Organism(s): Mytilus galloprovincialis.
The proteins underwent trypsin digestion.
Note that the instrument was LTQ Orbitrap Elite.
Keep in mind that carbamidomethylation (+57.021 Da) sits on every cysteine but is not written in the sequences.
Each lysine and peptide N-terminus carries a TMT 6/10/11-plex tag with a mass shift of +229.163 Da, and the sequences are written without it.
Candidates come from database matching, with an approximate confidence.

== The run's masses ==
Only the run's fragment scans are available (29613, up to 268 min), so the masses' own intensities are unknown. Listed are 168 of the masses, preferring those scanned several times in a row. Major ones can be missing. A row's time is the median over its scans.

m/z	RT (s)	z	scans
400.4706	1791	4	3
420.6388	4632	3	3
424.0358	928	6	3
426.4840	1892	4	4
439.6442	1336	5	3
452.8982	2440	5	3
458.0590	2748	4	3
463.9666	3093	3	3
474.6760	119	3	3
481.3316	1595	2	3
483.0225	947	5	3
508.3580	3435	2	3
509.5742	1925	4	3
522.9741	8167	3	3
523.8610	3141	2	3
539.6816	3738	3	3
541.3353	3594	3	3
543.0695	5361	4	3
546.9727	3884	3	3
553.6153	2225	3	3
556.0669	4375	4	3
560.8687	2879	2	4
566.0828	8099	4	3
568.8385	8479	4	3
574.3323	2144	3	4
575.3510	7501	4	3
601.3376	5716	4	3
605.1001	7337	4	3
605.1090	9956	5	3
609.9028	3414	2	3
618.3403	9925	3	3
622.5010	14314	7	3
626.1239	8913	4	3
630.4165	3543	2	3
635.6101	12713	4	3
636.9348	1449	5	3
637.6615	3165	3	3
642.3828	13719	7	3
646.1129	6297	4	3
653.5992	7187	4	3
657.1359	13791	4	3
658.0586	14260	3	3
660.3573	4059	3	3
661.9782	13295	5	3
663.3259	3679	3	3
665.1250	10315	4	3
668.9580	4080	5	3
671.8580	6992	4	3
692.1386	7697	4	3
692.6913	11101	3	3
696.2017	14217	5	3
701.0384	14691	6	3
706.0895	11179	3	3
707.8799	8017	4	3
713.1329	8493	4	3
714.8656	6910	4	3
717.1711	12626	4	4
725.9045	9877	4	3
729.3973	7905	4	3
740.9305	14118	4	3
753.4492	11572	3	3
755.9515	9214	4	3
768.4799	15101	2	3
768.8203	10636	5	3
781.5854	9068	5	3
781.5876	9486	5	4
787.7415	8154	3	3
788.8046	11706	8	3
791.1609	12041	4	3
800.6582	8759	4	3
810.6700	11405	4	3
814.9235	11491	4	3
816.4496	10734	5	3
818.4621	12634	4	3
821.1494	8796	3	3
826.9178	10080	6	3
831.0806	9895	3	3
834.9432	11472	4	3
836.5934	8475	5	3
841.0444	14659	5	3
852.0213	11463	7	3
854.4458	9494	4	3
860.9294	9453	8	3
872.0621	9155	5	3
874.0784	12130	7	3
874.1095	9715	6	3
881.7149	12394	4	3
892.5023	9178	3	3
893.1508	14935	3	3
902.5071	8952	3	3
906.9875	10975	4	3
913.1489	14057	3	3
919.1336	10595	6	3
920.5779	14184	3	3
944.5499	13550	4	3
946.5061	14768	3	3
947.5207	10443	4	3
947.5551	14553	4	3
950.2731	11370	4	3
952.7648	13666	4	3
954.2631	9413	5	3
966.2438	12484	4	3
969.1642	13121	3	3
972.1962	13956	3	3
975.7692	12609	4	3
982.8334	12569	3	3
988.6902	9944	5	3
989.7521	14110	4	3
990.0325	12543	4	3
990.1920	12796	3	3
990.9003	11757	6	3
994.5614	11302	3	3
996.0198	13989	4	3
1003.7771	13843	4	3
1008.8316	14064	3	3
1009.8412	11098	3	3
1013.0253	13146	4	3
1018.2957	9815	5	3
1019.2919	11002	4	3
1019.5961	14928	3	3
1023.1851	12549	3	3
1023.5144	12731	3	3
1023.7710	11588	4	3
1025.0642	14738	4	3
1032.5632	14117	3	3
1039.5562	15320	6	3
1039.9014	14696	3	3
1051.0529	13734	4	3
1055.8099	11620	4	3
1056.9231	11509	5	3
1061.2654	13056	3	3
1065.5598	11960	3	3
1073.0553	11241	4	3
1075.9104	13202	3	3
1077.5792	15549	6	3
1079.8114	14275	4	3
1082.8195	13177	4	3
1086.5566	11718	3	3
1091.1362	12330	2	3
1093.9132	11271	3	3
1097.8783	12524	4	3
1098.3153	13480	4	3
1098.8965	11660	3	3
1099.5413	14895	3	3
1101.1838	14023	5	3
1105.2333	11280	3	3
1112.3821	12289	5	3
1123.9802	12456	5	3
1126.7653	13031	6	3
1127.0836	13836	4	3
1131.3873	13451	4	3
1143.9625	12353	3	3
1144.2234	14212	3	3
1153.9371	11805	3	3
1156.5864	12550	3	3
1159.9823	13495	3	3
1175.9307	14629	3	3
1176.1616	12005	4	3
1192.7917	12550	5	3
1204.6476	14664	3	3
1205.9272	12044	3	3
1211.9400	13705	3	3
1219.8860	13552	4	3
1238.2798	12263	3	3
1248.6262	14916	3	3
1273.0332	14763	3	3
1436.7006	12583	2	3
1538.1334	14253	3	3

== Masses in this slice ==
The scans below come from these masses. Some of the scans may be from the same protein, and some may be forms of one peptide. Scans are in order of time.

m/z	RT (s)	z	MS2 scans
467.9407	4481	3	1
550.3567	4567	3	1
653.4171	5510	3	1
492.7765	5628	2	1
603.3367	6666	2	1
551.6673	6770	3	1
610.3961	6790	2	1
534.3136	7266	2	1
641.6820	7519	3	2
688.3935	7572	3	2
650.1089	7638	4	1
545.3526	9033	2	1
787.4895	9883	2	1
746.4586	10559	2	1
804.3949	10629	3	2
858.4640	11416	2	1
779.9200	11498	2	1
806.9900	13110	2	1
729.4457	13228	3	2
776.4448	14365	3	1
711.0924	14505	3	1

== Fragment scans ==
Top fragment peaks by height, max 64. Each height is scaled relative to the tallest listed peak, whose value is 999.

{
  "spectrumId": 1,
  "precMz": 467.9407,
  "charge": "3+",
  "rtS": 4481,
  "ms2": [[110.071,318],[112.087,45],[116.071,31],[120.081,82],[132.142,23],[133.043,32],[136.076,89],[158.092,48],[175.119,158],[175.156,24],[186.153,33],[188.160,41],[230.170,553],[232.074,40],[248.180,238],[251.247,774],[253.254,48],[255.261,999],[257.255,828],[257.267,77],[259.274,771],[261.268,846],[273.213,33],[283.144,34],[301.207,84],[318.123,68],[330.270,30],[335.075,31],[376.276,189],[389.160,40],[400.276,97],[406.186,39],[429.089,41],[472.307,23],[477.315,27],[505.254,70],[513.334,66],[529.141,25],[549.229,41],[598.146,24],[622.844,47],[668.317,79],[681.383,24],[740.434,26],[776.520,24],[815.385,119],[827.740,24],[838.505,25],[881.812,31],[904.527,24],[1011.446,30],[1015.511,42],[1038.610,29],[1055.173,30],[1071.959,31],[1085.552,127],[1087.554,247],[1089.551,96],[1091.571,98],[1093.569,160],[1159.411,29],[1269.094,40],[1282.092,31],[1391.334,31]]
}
Candidates:
  KFYVACR | 90%
From: Golgi apparatus protein 1 (MGAL_10B091160, A0A8B6HJY5)
Explained peaks: 175.119 (y1) | 406.186 (y3) | 505.254 (y4) | 668.317 (y5) | 815.385 (y6) | 158.092 (y1-NH3) | 318.123 (y2-NH3) | 389.160 (y3-NH3) | 112.087 (imm R-NH3) | 120.081 (imm F) | 133.043 (imm C(cam)) | 136.076 (imm Y) | 230.170 (cleaved tag)

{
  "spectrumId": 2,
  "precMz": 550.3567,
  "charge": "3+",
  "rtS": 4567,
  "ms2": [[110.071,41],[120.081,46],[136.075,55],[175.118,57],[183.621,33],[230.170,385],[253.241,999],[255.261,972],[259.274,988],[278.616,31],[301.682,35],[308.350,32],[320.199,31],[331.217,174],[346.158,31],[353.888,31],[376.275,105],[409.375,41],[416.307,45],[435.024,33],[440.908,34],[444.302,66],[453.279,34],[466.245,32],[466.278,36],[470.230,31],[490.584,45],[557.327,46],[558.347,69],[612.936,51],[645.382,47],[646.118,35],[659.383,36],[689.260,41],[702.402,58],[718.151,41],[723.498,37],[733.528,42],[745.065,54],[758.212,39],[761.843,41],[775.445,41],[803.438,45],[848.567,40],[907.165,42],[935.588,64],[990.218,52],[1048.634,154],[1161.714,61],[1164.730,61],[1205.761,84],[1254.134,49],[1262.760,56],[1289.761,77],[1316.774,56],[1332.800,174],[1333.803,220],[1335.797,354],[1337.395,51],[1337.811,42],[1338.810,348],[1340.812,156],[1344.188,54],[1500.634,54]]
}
Candidates:
  TINSGTLKK | 90%
From: S-phase kinase-associated protein 1 (MGAL_10B079707, A0A8B6GBX1)
Explained peaks: 376.275 (y1) | 733.528 (y2) | 1205.761 (y7) | 331.217 (b1) | 444.302 (b2) | 558.347 (b3) | 645.382 (b4) | 702.402 (b5) | 803.438 (b6) | 416.307 (a2) | 230.170 (cleaved tag)

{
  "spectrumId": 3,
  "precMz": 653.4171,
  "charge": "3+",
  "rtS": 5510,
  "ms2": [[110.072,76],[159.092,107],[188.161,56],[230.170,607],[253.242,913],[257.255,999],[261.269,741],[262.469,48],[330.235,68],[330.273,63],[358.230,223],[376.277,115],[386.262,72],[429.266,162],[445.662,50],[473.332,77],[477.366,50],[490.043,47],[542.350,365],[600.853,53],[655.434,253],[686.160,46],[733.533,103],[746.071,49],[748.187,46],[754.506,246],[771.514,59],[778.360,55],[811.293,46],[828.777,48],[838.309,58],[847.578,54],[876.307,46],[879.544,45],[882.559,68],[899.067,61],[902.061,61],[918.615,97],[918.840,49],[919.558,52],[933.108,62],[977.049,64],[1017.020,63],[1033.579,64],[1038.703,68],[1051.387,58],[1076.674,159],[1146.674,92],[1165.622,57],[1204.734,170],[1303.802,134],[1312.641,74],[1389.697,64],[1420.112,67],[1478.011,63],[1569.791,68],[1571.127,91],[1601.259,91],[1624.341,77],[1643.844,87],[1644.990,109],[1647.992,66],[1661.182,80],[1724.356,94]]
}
Candidates:
  QALIVQSAANKK | 99%
From: Dynein axonemal heavy chain 7 (MGAL_10B016039, A0A8B6FCI2)
Explained peaks: 376.277 (y1) | 733.533 (y2) | 847.578 (y3) | 918.615 (y4) | 1076.674 (y6) | 1204.734 (y7) | 1303.802 (y8) | 358.230 (b1) | 429.266 (b2) | 542.350 (b3) | 655.434 (b4) | 754.506 (b5) | 882.559 (b6) | 330.235 (a1) | 230.170 (cleaved tag)

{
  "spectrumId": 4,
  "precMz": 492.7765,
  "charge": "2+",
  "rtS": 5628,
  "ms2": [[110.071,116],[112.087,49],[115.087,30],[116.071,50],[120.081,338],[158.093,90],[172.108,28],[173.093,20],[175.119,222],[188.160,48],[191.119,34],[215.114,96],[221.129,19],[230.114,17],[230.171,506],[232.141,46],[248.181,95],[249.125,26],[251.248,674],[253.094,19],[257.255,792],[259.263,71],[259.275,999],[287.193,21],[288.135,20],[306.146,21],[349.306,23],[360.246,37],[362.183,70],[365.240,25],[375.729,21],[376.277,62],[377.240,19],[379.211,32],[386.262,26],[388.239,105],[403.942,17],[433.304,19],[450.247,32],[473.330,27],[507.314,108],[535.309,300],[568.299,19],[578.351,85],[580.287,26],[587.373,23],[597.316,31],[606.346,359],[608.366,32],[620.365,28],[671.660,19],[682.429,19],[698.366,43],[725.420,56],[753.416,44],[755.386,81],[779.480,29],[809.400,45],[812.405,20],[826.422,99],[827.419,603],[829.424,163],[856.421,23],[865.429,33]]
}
Candidates:
  GTFAFGR | 95%
From: BTB domain-containing protein (MGAL_10B046751, A0A8B6D188)
Explained peaks: 175.119 (y1) | 232.141 (y2) | 379.211 (y3) | 450.247 (y4) | 597.316 (y5) | 698.366 (y6) | 287.193 (b1) | 388.239 (b2) | 535.309 (b3) | 606.346 (b4) | 753.416 (b5) | 158.093 (y1-NH3) | 215.114 (y2-NH3) | 362.183 (y3-NH3) | 580.287 (y5-NH3) | 360.246 (a2) | 507.314 (a3) | 578.351 (a4) | 725.420 (a5) | 112.087 (imm R-NH3) | 120.081 (imm F) | 230.171 (cleaved tag)

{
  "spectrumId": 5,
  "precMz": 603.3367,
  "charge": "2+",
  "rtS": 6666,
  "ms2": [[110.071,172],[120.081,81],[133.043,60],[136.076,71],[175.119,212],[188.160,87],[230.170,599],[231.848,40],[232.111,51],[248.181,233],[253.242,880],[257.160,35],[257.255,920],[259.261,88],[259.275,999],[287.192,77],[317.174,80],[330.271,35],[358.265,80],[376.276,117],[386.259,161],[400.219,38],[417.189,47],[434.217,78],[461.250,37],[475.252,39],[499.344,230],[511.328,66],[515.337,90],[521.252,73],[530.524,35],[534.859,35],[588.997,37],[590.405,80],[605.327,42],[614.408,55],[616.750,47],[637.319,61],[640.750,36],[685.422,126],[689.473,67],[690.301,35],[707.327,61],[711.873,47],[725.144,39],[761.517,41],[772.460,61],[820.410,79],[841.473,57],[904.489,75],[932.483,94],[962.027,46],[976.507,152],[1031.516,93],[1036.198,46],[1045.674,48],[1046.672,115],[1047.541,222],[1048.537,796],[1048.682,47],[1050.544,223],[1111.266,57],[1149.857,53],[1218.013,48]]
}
Candidates:
  GVIWSCVR | 99%
From: Dynein heavy chain, axonemal (MGAL_10B002493, A0A8B6FN07)
Explained peaks: 175.119 (y1) | 434.217 (y3) | 521.252 (y4) | 707.327 (y5) | 820.410 (y6) | 287.192 (b1) | 386.259 (b2) | 499.344 (b3) | 685.422 (b4) | 772.460 (b5) | 932.483 (b6) | 257.160 (y2-NH3) | 417.189 (y3-NH3) | 690.301 (y5-NH3) | 358.265 (a2) | 904.489 (a6) | 133.043 (imm C(cam)) | 230.170 (cleaved tag)

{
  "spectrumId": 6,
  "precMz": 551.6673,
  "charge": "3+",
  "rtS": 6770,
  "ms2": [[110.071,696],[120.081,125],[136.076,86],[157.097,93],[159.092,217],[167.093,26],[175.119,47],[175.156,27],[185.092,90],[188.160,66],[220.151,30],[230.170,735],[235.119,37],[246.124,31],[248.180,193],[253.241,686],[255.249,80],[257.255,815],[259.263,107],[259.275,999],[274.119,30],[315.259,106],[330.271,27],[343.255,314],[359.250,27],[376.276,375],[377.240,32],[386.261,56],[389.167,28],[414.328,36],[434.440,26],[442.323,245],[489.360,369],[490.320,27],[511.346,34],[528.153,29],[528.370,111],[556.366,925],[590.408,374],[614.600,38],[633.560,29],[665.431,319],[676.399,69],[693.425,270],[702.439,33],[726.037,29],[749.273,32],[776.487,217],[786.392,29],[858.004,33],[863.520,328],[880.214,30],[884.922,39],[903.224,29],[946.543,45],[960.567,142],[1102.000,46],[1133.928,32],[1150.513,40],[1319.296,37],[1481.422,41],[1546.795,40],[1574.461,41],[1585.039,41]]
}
Candidates:
  LVNHPSWTLK | 99%
From: Dynein heavy chain, axonemal (MGAL_10B002493, A0A8B6FN07)
Explained peaks: 376.276 (y1) | 489.360 (y2) | 590.408 (y3) | 776.487 (y4) | 863.520 (y5) | 960.567 (y6) | 343.255 (b1) | 442.323 (b2) | 556.366 (b3) | 693.425 (b4) | 359.250 (y1-NH3) | 676.399 (b4-NH3) | 315.259 (a1) | 414.328 (a2) | 528.370 (a3) | 665.431 (a4) | 157.097 (int. PS-CO) | 185.092 (int. PS) | 235.119 (int. HP) | 246.124 (int. SW-CO) | 274.119 (int. SW) | 110.071 (imm H) | 159.092 (imm W) | 230.170 (cleaved tag)

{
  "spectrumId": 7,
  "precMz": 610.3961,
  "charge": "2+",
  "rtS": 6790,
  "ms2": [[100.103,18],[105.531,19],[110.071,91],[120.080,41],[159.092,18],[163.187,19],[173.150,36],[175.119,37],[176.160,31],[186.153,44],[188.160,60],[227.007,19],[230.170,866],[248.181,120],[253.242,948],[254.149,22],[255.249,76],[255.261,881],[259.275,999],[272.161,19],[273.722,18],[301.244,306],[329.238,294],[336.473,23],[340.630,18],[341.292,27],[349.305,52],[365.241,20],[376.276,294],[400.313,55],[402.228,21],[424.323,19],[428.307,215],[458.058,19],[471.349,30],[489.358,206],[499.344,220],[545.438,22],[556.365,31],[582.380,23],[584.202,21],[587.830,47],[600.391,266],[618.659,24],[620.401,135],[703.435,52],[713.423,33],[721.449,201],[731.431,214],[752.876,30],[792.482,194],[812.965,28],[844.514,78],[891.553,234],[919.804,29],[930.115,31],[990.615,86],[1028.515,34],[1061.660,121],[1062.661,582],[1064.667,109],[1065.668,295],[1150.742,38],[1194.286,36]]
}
Candidates:
  VVATMIK | 99%
From: S-phase kinase-associated protein 1 (MGAL_10B079707, A0A8B6GBX1)
Explained peaks: 376.276 (y1) | 489.358 (y2) | 620.401 (y3) | 721.449 (y4) | 792.482 (y5) | 891.553 (y6) | 329.238 (b1) | 428.307 (b2) | 499.344 (b3) | 600.391 (b4) | 731.431 (b5) | 844.514 (b6) | 703.435 (y4-H2O) | 582.380 (b4-H2O) | 713.423 (b5-H2O) | 301.244 (a1) | 400.313 (a2) | 471.349 (a3) | 254.149 (int. VAT-H2O) | 272.161 (int. VAT) | 230.170 (cleaved tag)

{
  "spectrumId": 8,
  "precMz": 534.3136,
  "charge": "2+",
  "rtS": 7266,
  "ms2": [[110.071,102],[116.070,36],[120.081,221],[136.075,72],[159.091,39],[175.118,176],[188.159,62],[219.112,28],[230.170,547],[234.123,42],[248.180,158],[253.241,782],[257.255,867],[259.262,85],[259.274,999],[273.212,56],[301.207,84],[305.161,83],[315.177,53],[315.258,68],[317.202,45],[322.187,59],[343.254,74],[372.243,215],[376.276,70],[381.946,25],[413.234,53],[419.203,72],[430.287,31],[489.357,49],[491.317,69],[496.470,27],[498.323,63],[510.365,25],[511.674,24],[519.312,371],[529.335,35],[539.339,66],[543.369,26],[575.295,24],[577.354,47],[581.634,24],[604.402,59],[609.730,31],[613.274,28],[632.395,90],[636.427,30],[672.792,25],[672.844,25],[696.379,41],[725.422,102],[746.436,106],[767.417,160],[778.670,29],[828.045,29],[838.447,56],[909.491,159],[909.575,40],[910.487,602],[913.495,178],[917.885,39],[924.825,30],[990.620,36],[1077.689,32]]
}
Candidates:
  AAFINFR | 99%
From: Lethal(2) giant larvae protein (MGAL_10B072131, A0A8B6C4P6)
Explained peaks: 175.118 (y1) | 322.187 (y2) | 696.379 (y5) | 767.417 (y6) | 301.207 (b1) | 372.243 (b2) | 519.312 (b3) | 632.395 (b4) | 746.436 (b5) | 305.161 (y2-NH3) | 419.203 (y3-NH3) | 273.212 (a1) | 491.317 (a3) | 604.402 (a4) | 120.081 (imm F) | 230.170 (cleaved tag)

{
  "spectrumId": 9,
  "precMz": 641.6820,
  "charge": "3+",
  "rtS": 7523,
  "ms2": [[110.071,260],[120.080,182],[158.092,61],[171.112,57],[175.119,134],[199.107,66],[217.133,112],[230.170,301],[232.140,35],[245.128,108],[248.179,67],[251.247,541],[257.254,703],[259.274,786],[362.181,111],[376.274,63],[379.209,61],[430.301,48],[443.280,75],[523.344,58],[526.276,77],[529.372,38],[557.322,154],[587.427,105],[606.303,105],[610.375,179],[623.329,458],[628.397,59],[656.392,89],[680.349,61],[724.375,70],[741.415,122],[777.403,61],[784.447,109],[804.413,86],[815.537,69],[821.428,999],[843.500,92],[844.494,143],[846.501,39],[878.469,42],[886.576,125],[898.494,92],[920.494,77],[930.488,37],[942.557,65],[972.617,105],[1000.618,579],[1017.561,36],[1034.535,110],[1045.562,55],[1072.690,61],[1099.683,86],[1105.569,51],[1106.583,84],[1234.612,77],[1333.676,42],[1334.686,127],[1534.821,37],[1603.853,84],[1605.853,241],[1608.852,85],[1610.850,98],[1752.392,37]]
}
Candidates:
  NVNVQNFHMSFK | 99%
From: Calponin-homology (CH) domain-containing protein (MGAL_10B042695, A0A8B6EA34)
Explained peaks: 376.274 (y1) | 523.344 (y2) | 610.375 (y3) | 741.415 (y4) | 878.469 (y5) | 443.280 (b2) | 557.322 (b3) | 656.392 (b4) | 784.447 (b5) | 898.494 (b6) | 1045.562 (b7) | 628.397 (a4) | 1017.561 (a7) | 110.071 (imm H) | 120.080 (imm F) | 230.170 (cleaved tag)

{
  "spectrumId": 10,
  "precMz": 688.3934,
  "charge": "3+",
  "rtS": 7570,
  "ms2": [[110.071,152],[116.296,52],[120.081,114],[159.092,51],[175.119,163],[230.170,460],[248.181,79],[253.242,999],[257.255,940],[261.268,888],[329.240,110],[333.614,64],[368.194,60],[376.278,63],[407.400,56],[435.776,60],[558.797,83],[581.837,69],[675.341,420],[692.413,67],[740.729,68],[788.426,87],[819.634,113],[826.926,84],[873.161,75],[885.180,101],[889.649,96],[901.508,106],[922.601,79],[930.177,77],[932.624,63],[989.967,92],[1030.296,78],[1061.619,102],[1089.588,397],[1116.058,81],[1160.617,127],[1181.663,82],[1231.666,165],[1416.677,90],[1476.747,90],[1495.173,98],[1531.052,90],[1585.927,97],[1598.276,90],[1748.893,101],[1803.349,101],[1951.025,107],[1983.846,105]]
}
Candidates:
  KMNAASTLISGLGGER | 99%
From: Dynein heavy chain, axonemal (MGAL_10B002493, A0A8B6FN07)
Explained peaks: 175.119 (y1) | 675.341 (y7) | 788.426 (y8) | 901.508 (y9) | 1089.588 (y11) | 1160.617 (y12) | 1231.666 (y13) | 1476.747 (y15) | 1061.619 (b6) | 581.837 (b7++) | 230.170 (cleaved tag)

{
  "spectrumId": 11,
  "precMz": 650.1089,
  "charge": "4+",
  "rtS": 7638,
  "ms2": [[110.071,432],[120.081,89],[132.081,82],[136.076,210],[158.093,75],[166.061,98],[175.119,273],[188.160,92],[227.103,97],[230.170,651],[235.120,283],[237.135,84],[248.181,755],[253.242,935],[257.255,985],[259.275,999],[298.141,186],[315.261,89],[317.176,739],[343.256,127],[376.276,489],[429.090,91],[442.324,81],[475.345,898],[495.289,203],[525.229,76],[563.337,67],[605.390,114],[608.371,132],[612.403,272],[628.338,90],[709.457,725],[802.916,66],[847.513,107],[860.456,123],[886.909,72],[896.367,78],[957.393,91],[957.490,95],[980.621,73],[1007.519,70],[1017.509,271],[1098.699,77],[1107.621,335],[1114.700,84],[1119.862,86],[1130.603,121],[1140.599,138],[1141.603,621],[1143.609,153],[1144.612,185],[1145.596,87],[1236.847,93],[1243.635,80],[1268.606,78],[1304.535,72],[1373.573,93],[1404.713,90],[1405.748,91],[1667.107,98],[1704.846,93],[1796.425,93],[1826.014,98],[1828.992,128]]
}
Candidates: unassigned

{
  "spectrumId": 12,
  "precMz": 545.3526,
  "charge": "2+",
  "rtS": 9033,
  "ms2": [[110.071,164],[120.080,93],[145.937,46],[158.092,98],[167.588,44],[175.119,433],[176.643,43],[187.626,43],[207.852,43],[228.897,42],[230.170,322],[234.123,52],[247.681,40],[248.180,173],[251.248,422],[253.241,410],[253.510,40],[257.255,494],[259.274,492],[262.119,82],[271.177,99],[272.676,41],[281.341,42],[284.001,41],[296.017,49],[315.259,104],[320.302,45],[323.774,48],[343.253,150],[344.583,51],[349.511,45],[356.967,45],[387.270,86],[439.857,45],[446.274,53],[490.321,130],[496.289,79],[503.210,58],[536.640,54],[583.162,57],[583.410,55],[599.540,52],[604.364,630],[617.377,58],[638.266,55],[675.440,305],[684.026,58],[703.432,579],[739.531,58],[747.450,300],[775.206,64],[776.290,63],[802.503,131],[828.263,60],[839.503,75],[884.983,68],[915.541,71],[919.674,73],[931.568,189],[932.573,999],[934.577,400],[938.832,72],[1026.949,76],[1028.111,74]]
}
Candidates:
  LFNVVLR | 98%
From: Dynein axonemal heavy chain 7 (MGAL_10B016039, A0A8B6FCI2)
Explained peaks: 175.119 (y1) | 387.270 (y3) | 747.450 (y6) | 343.253 (b1) | 490.321 (b2) | 604.364 (b3) | 703.432 (b4) | 802.503 (b5) | 158.092 (y1-NH3) | 271.177 (y2-NH3) | 315.259 (a1) | 675.440 (a4) | 120.080 (imm F) | 230.170 (cleaved tag)

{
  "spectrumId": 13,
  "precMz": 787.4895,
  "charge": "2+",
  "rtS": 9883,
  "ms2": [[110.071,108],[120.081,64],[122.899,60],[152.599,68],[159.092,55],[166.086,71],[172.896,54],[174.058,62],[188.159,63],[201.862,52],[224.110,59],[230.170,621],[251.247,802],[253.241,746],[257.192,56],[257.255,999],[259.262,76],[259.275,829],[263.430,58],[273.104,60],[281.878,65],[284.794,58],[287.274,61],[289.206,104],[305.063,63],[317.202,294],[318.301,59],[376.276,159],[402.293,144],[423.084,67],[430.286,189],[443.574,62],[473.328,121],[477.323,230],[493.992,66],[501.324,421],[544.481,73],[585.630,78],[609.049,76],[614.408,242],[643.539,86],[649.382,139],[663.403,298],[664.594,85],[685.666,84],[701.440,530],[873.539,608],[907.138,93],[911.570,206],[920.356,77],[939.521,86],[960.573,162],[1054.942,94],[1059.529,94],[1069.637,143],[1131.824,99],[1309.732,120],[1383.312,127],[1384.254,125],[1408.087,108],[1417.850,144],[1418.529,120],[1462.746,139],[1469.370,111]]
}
Candidates:
  SIALSPLWTK | 99%
From: BRO1 domain-containing protein (MGAL_10B054977, A0A8B6FYY2)
Explained peaks: 376.276 (y1) | 477.323 (y2) | 663.403 (y3) | 873.539 (y5) | 960.573 (y6) | 317.202 (b1) | 430.286 (b2) | 501.324 (b3) | 614.408 (b4) | 701.440 (b5) | 911.570 (b7) | 289.206 (a1) | 402.293 (a2) | 473.328 (a3) | 159.092 (imm W) | 230.170 (cleaved tag)

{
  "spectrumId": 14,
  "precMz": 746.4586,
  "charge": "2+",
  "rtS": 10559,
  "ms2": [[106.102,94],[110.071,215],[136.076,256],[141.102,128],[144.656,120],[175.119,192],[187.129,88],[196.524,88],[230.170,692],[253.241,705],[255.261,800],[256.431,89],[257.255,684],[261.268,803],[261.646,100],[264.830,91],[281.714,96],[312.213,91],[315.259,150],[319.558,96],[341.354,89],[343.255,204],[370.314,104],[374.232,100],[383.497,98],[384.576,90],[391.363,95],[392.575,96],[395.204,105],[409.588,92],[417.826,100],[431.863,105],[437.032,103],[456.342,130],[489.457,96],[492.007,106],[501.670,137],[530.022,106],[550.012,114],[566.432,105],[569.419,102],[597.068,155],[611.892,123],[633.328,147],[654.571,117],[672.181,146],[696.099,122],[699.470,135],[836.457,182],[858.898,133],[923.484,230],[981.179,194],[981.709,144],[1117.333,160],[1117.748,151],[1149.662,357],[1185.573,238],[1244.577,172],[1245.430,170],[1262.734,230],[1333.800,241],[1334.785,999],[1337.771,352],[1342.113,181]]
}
Candidates:
  LLLSGLTVAYGR | 90%
From: Sialate O-acetylesterase (MGAL_10B088044, A0A8B6FQ59)
Explained peaks: 175.119 (y1) | 395.204 (y3) | 836.457 (y8) | 923.484 (y9) | 1149.662 (y11) | 343.255 (b1) | 456.342 (b2) | 569.419 (b3) | 315.259 (a1) | 136.076 (imm Y) | 230.170 (cleaved tag)

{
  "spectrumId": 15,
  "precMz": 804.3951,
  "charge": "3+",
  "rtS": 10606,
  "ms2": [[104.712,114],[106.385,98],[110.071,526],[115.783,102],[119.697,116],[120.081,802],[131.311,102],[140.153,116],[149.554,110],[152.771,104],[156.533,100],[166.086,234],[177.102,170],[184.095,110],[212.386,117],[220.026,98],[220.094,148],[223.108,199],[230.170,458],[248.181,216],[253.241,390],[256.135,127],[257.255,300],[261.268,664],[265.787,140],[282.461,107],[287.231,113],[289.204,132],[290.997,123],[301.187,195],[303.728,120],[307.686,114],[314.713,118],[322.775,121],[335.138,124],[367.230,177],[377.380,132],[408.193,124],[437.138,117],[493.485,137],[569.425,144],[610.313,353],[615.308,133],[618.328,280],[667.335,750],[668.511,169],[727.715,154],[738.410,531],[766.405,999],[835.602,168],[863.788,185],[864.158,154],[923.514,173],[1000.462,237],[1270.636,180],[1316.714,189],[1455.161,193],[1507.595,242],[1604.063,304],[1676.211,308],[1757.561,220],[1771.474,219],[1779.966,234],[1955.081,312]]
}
Candidates: no confident match

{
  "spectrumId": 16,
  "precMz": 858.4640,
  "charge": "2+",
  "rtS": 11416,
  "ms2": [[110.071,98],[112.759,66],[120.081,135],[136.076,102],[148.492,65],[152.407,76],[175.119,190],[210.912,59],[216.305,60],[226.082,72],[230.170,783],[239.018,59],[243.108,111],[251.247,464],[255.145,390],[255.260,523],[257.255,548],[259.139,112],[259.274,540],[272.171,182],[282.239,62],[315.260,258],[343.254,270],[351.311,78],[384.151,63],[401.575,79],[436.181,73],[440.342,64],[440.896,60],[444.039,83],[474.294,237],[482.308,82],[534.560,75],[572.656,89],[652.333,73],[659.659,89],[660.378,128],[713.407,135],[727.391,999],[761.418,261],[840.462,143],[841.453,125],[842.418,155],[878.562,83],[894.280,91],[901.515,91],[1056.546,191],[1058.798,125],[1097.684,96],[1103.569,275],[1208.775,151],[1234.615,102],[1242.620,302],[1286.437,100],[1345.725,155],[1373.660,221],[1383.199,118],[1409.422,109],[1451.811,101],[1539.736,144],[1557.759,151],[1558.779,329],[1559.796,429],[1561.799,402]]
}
Candidates:
  LMWTIDGGMPIPR | 99%
From: Nuclear protein MDM1 (MGAL_10B091164, A0A8B6FBF4)
Explained peaks: 175.119 (y1) | 272.171 (y2) | 482.308 (y4) | 727.391 (y7) | 842.418 (y8) | 1056.546 (y10) | 1242.620 (y11) | 1373.660 (y12) | 343.254 (b1) | 474.294 (b2) | 660.378 (b3) | 761.418 (b4) | 1103.569 (b8) | 1234.615 (b9) | 255.145 (y2-NH3) | 315.260 (a1) | 230.170 (cleaved tag)

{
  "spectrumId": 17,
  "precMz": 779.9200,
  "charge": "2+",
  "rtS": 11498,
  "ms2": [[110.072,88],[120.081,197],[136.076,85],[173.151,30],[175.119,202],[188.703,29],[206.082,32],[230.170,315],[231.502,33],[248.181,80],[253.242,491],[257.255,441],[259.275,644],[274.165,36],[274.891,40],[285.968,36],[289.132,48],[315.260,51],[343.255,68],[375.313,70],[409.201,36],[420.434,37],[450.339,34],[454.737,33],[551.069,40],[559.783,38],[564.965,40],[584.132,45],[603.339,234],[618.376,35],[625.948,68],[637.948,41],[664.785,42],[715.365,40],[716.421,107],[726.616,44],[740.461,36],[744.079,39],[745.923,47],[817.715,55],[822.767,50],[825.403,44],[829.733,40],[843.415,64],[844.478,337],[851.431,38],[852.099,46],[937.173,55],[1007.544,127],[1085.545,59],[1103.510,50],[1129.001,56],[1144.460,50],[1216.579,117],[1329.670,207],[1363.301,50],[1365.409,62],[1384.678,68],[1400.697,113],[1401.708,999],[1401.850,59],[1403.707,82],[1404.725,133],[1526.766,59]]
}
Candidates:
  LMEIQYFVMR | 99%
From: Golgi apparatus protein 1 (MGAL_10B091160, A0A8B6HJY5)
Explained peaks: 175.119 (y1) | 715.365 (y5) | 843.415 (y6) | 1085.545 (y8) | 1216.579 (y9) | 343.255 (b1) | 603.339 (b3) | 716.421 (b4) | 844.478 (b5) | 1007.544 (b6) | 289.132 (y2-NH3) | 315.260 (a1) | 120.081 (imm F) | 136.076 (imm Y) | 230.170 (cleaved tag)

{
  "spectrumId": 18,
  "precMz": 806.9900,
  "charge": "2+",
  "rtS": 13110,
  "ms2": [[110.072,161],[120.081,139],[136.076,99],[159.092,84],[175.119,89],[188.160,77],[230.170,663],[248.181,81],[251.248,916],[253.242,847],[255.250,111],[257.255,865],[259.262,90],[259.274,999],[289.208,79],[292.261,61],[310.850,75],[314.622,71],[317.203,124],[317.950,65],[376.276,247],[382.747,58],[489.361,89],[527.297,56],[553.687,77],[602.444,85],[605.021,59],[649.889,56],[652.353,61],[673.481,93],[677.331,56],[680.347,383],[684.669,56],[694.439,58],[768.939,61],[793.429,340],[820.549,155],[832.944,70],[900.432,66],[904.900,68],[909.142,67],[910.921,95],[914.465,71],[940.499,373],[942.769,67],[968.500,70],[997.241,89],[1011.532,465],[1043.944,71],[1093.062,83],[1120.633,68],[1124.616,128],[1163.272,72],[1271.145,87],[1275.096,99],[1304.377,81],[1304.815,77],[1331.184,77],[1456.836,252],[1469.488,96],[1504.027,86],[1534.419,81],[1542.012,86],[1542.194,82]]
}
Candidates:
  SFSELFALIK | 99%
From: Tetratricopeptide repeat protein 29 (MGAL_10B037325, A0A8B6CZ75)
Explained peaks: 376.276 (y1) | 489.361 (y2) | 602.444 (y3) | 673.481 (y4) | 820.549 (y5) | 317.203 (b1) | 680.347 (b4) | 793.429 (b5) | 940.499 (b6) | 1011.532 (b7) | 1124.616 (b8) | 289.208 (a1) | 652.353 (a4) | 120.081 (imm F) | 230.170 (cleaved tag)

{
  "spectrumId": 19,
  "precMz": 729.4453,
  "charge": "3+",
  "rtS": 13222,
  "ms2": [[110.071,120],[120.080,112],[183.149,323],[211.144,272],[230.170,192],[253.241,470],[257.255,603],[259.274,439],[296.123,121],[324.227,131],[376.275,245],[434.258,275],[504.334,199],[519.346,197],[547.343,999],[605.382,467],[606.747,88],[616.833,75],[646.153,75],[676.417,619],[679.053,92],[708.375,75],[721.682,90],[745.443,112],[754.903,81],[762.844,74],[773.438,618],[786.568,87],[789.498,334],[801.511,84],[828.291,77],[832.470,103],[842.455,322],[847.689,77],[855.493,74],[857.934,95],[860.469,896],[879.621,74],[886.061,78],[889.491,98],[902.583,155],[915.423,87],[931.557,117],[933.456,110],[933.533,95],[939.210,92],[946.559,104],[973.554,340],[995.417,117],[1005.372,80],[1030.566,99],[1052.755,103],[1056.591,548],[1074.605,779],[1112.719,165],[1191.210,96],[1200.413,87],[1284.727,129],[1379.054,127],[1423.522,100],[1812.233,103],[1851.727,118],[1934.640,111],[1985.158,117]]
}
Candidates:
  GFLPESLTPLLLATQK | 75%
  none of these | 25%
Explained peaks: 376.275 (y1) | 504.334 (y2) | 605.382 (y3) | 676.417 (y4) | 789.498 (y5) | 902.583 (y6) | 1112.719 (y8) | 434.258 (b2) | 547.343 (b3) | 773.438 (b5) | 860.469 (b6) | 973.554 (b7) | 1074.605 (b8) | 1284.727 (b10) | 842.455 (b6-H2O) | 1056.591 (b8-H2O) | 519.346 (a3) | 745.443 (a5) | 832.470 (a6) | 183.149 (int. LP-CO) | 211.144 (int. LP) | 324.227 (int. PLL) | 120.080 (imm F) | 230.170 (cleaved tag)

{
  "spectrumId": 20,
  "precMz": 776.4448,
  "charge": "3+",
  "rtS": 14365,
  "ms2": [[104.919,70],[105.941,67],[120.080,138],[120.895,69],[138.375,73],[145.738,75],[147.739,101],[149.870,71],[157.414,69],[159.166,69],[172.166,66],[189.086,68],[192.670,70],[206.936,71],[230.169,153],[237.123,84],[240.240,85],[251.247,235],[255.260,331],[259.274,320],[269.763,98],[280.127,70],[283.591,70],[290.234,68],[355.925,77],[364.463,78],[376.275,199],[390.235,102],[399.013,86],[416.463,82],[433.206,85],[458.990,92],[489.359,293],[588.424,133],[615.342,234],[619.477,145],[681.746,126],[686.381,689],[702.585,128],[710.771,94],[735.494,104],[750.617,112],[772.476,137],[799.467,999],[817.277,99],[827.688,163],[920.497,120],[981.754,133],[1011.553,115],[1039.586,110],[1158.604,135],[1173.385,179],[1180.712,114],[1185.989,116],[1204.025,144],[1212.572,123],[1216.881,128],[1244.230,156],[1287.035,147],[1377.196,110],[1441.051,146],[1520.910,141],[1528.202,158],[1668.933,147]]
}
Candidates:
  AWQALPDFGITYFVIK | 99%
From: Kindlin 2 (MGAL_10B024058, A0A8B6HSW4)
Explained peaks: 376.275 (y1) | 489.359 (y2) | 588.424 (y3) | 735.494 (y4) | 615.342 (b3) | 686.381 (b4) | 799.467 (b5) | 1011.553 (b7) | 1158.604 (b8) | 433.206 (int. DFGI) | 120.080 (imm F) | 230.169 (cleaved tag)

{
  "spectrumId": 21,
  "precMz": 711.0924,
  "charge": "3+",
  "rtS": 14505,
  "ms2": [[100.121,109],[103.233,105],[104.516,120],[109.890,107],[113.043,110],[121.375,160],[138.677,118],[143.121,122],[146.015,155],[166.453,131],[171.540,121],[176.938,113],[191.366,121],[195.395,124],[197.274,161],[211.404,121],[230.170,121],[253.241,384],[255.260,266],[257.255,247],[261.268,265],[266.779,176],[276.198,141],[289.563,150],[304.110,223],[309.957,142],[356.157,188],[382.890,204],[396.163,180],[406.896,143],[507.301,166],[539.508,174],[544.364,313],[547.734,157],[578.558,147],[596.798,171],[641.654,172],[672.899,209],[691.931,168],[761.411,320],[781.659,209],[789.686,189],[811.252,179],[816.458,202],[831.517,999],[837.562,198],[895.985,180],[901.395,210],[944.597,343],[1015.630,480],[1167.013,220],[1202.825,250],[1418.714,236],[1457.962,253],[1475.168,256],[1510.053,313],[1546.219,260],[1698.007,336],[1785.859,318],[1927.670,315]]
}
Candidates:
  LFIIDLAILEGCPAK | 90%
From: Arachidonate 5-lipoxygenase (MGAL_10B062342, A0A8B6CA31)
Explained peaks: 544.364 (y3) | 761.411 (y5) | 831.517 (b5) | 944.597 (b6) | 1015.630 (b7) | 230.170 (cleaved tag)

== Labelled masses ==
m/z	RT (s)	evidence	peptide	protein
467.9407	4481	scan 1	KFYVACR	Golgi apparatus protein 1 (A0A8B6HJY5)
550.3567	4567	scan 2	TINSGTLKK	S-phase kinase-associated protein 1 (A0A8B6GBX1)
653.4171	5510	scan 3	QALIVQSAANKK	Dynein axonemal heavy chain 7 (A0A8B6FCI2)
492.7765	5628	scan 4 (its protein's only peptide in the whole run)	GTFAFGR	BTB domain-containing protein (A0A8B6D188) (rests on one peptide)
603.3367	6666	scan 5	GVIWSCVR	Dynein heavy chain, axonemal (A0A8B6FN07)
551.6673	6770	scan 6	LVNHPSWTLK	Dynein heavy chain, axonemal (A0A8B6FN07)
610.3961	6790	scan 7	VVATMIK	S-phase kinase-associated protein 1 (A0A8B6GBX1)
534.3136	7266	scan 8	AAFINFR	Lethal(2) giant larvae protein (A0A8B6C4P6)
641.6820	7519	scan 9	NVNVQNFHMSFK	Calponin-homology (CH) domain-containing protein (A0A8B6EA34)
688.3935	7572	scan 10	KMNAASTLISGLGGER	Dynein heavy chain, axonemal (A0A8B6FN07)
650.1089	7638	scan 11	unassigned	-
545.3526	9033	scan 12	LFNVVLR	Dynein axonemal heavy chain 7 (A0A8B6FCI2)
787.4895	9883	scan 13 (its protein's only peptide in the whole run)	SIALSPLWTK	BRO1 domain-containing protein (A0A8B6FYY2) (rests on one peptide)
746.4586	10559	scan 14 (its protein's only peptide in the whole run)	LLLSGLTVAYGR	Sialate O-acetylesterase (A0A8B6FQ59) (rests on one peptide)
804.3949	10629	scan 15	unassigned	-
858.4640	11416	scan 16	LMWTIDGGMPIPR	Nuclear protein MDM1 (A0A8B6FBF4)
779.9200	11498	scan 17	LMEIQYFVMR	Golgi apparatus protein 1 (A0A8B6HJY5)
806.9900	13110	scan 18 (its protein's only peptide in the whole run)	SFSELFALIK	Tetratricopeptide repeat protein 29 (A0A8B6CZ75) (rests on one peptide)
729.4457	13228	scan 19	GFLPESLTPLLLATQK (uncertain)	-
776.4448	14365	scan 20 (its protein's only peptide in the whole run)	AWQALPDFGITYFVIK	Kindlin 2 (A0A8B6HSW4) (rests on one peptide)
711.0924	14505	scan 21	LFIIDLAILEGCPAK	Arachidonate 5-lipoxygenase (A0A8B6CA31)

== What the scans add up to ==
- Scans 1 and 17: 2 peptides of Golgi apparatus protein 1 (MGAL_10B091160, A0A8B6HJY5). These scans cover residues 363-369 and 548-557 of its 1202 residues.
- Scans 2 and 7: 2 peptides of S-phase kinase-associated protein 1 (MGAL_10B079707, A0A8B6GBX1). These scans cover residues 87-95 and 162-168 of its 202 residues.
- Scans 3 and 12: 2 peptides of Dynein axonemal heavy chain 7 (MGAL_10B016039, A0A8B6FCI2). These scans cover residues 716-722 and 3111-3122 of its 4006 residues.
- Scans 5, 6 and 10: 3 peptides of Dynein heavy chain, axonemal (MGAL_10B002493, A0A8B6FN07). These scans cover residues 1573-1582, 2826-2841 and 3577-3584 of its 3966 residues.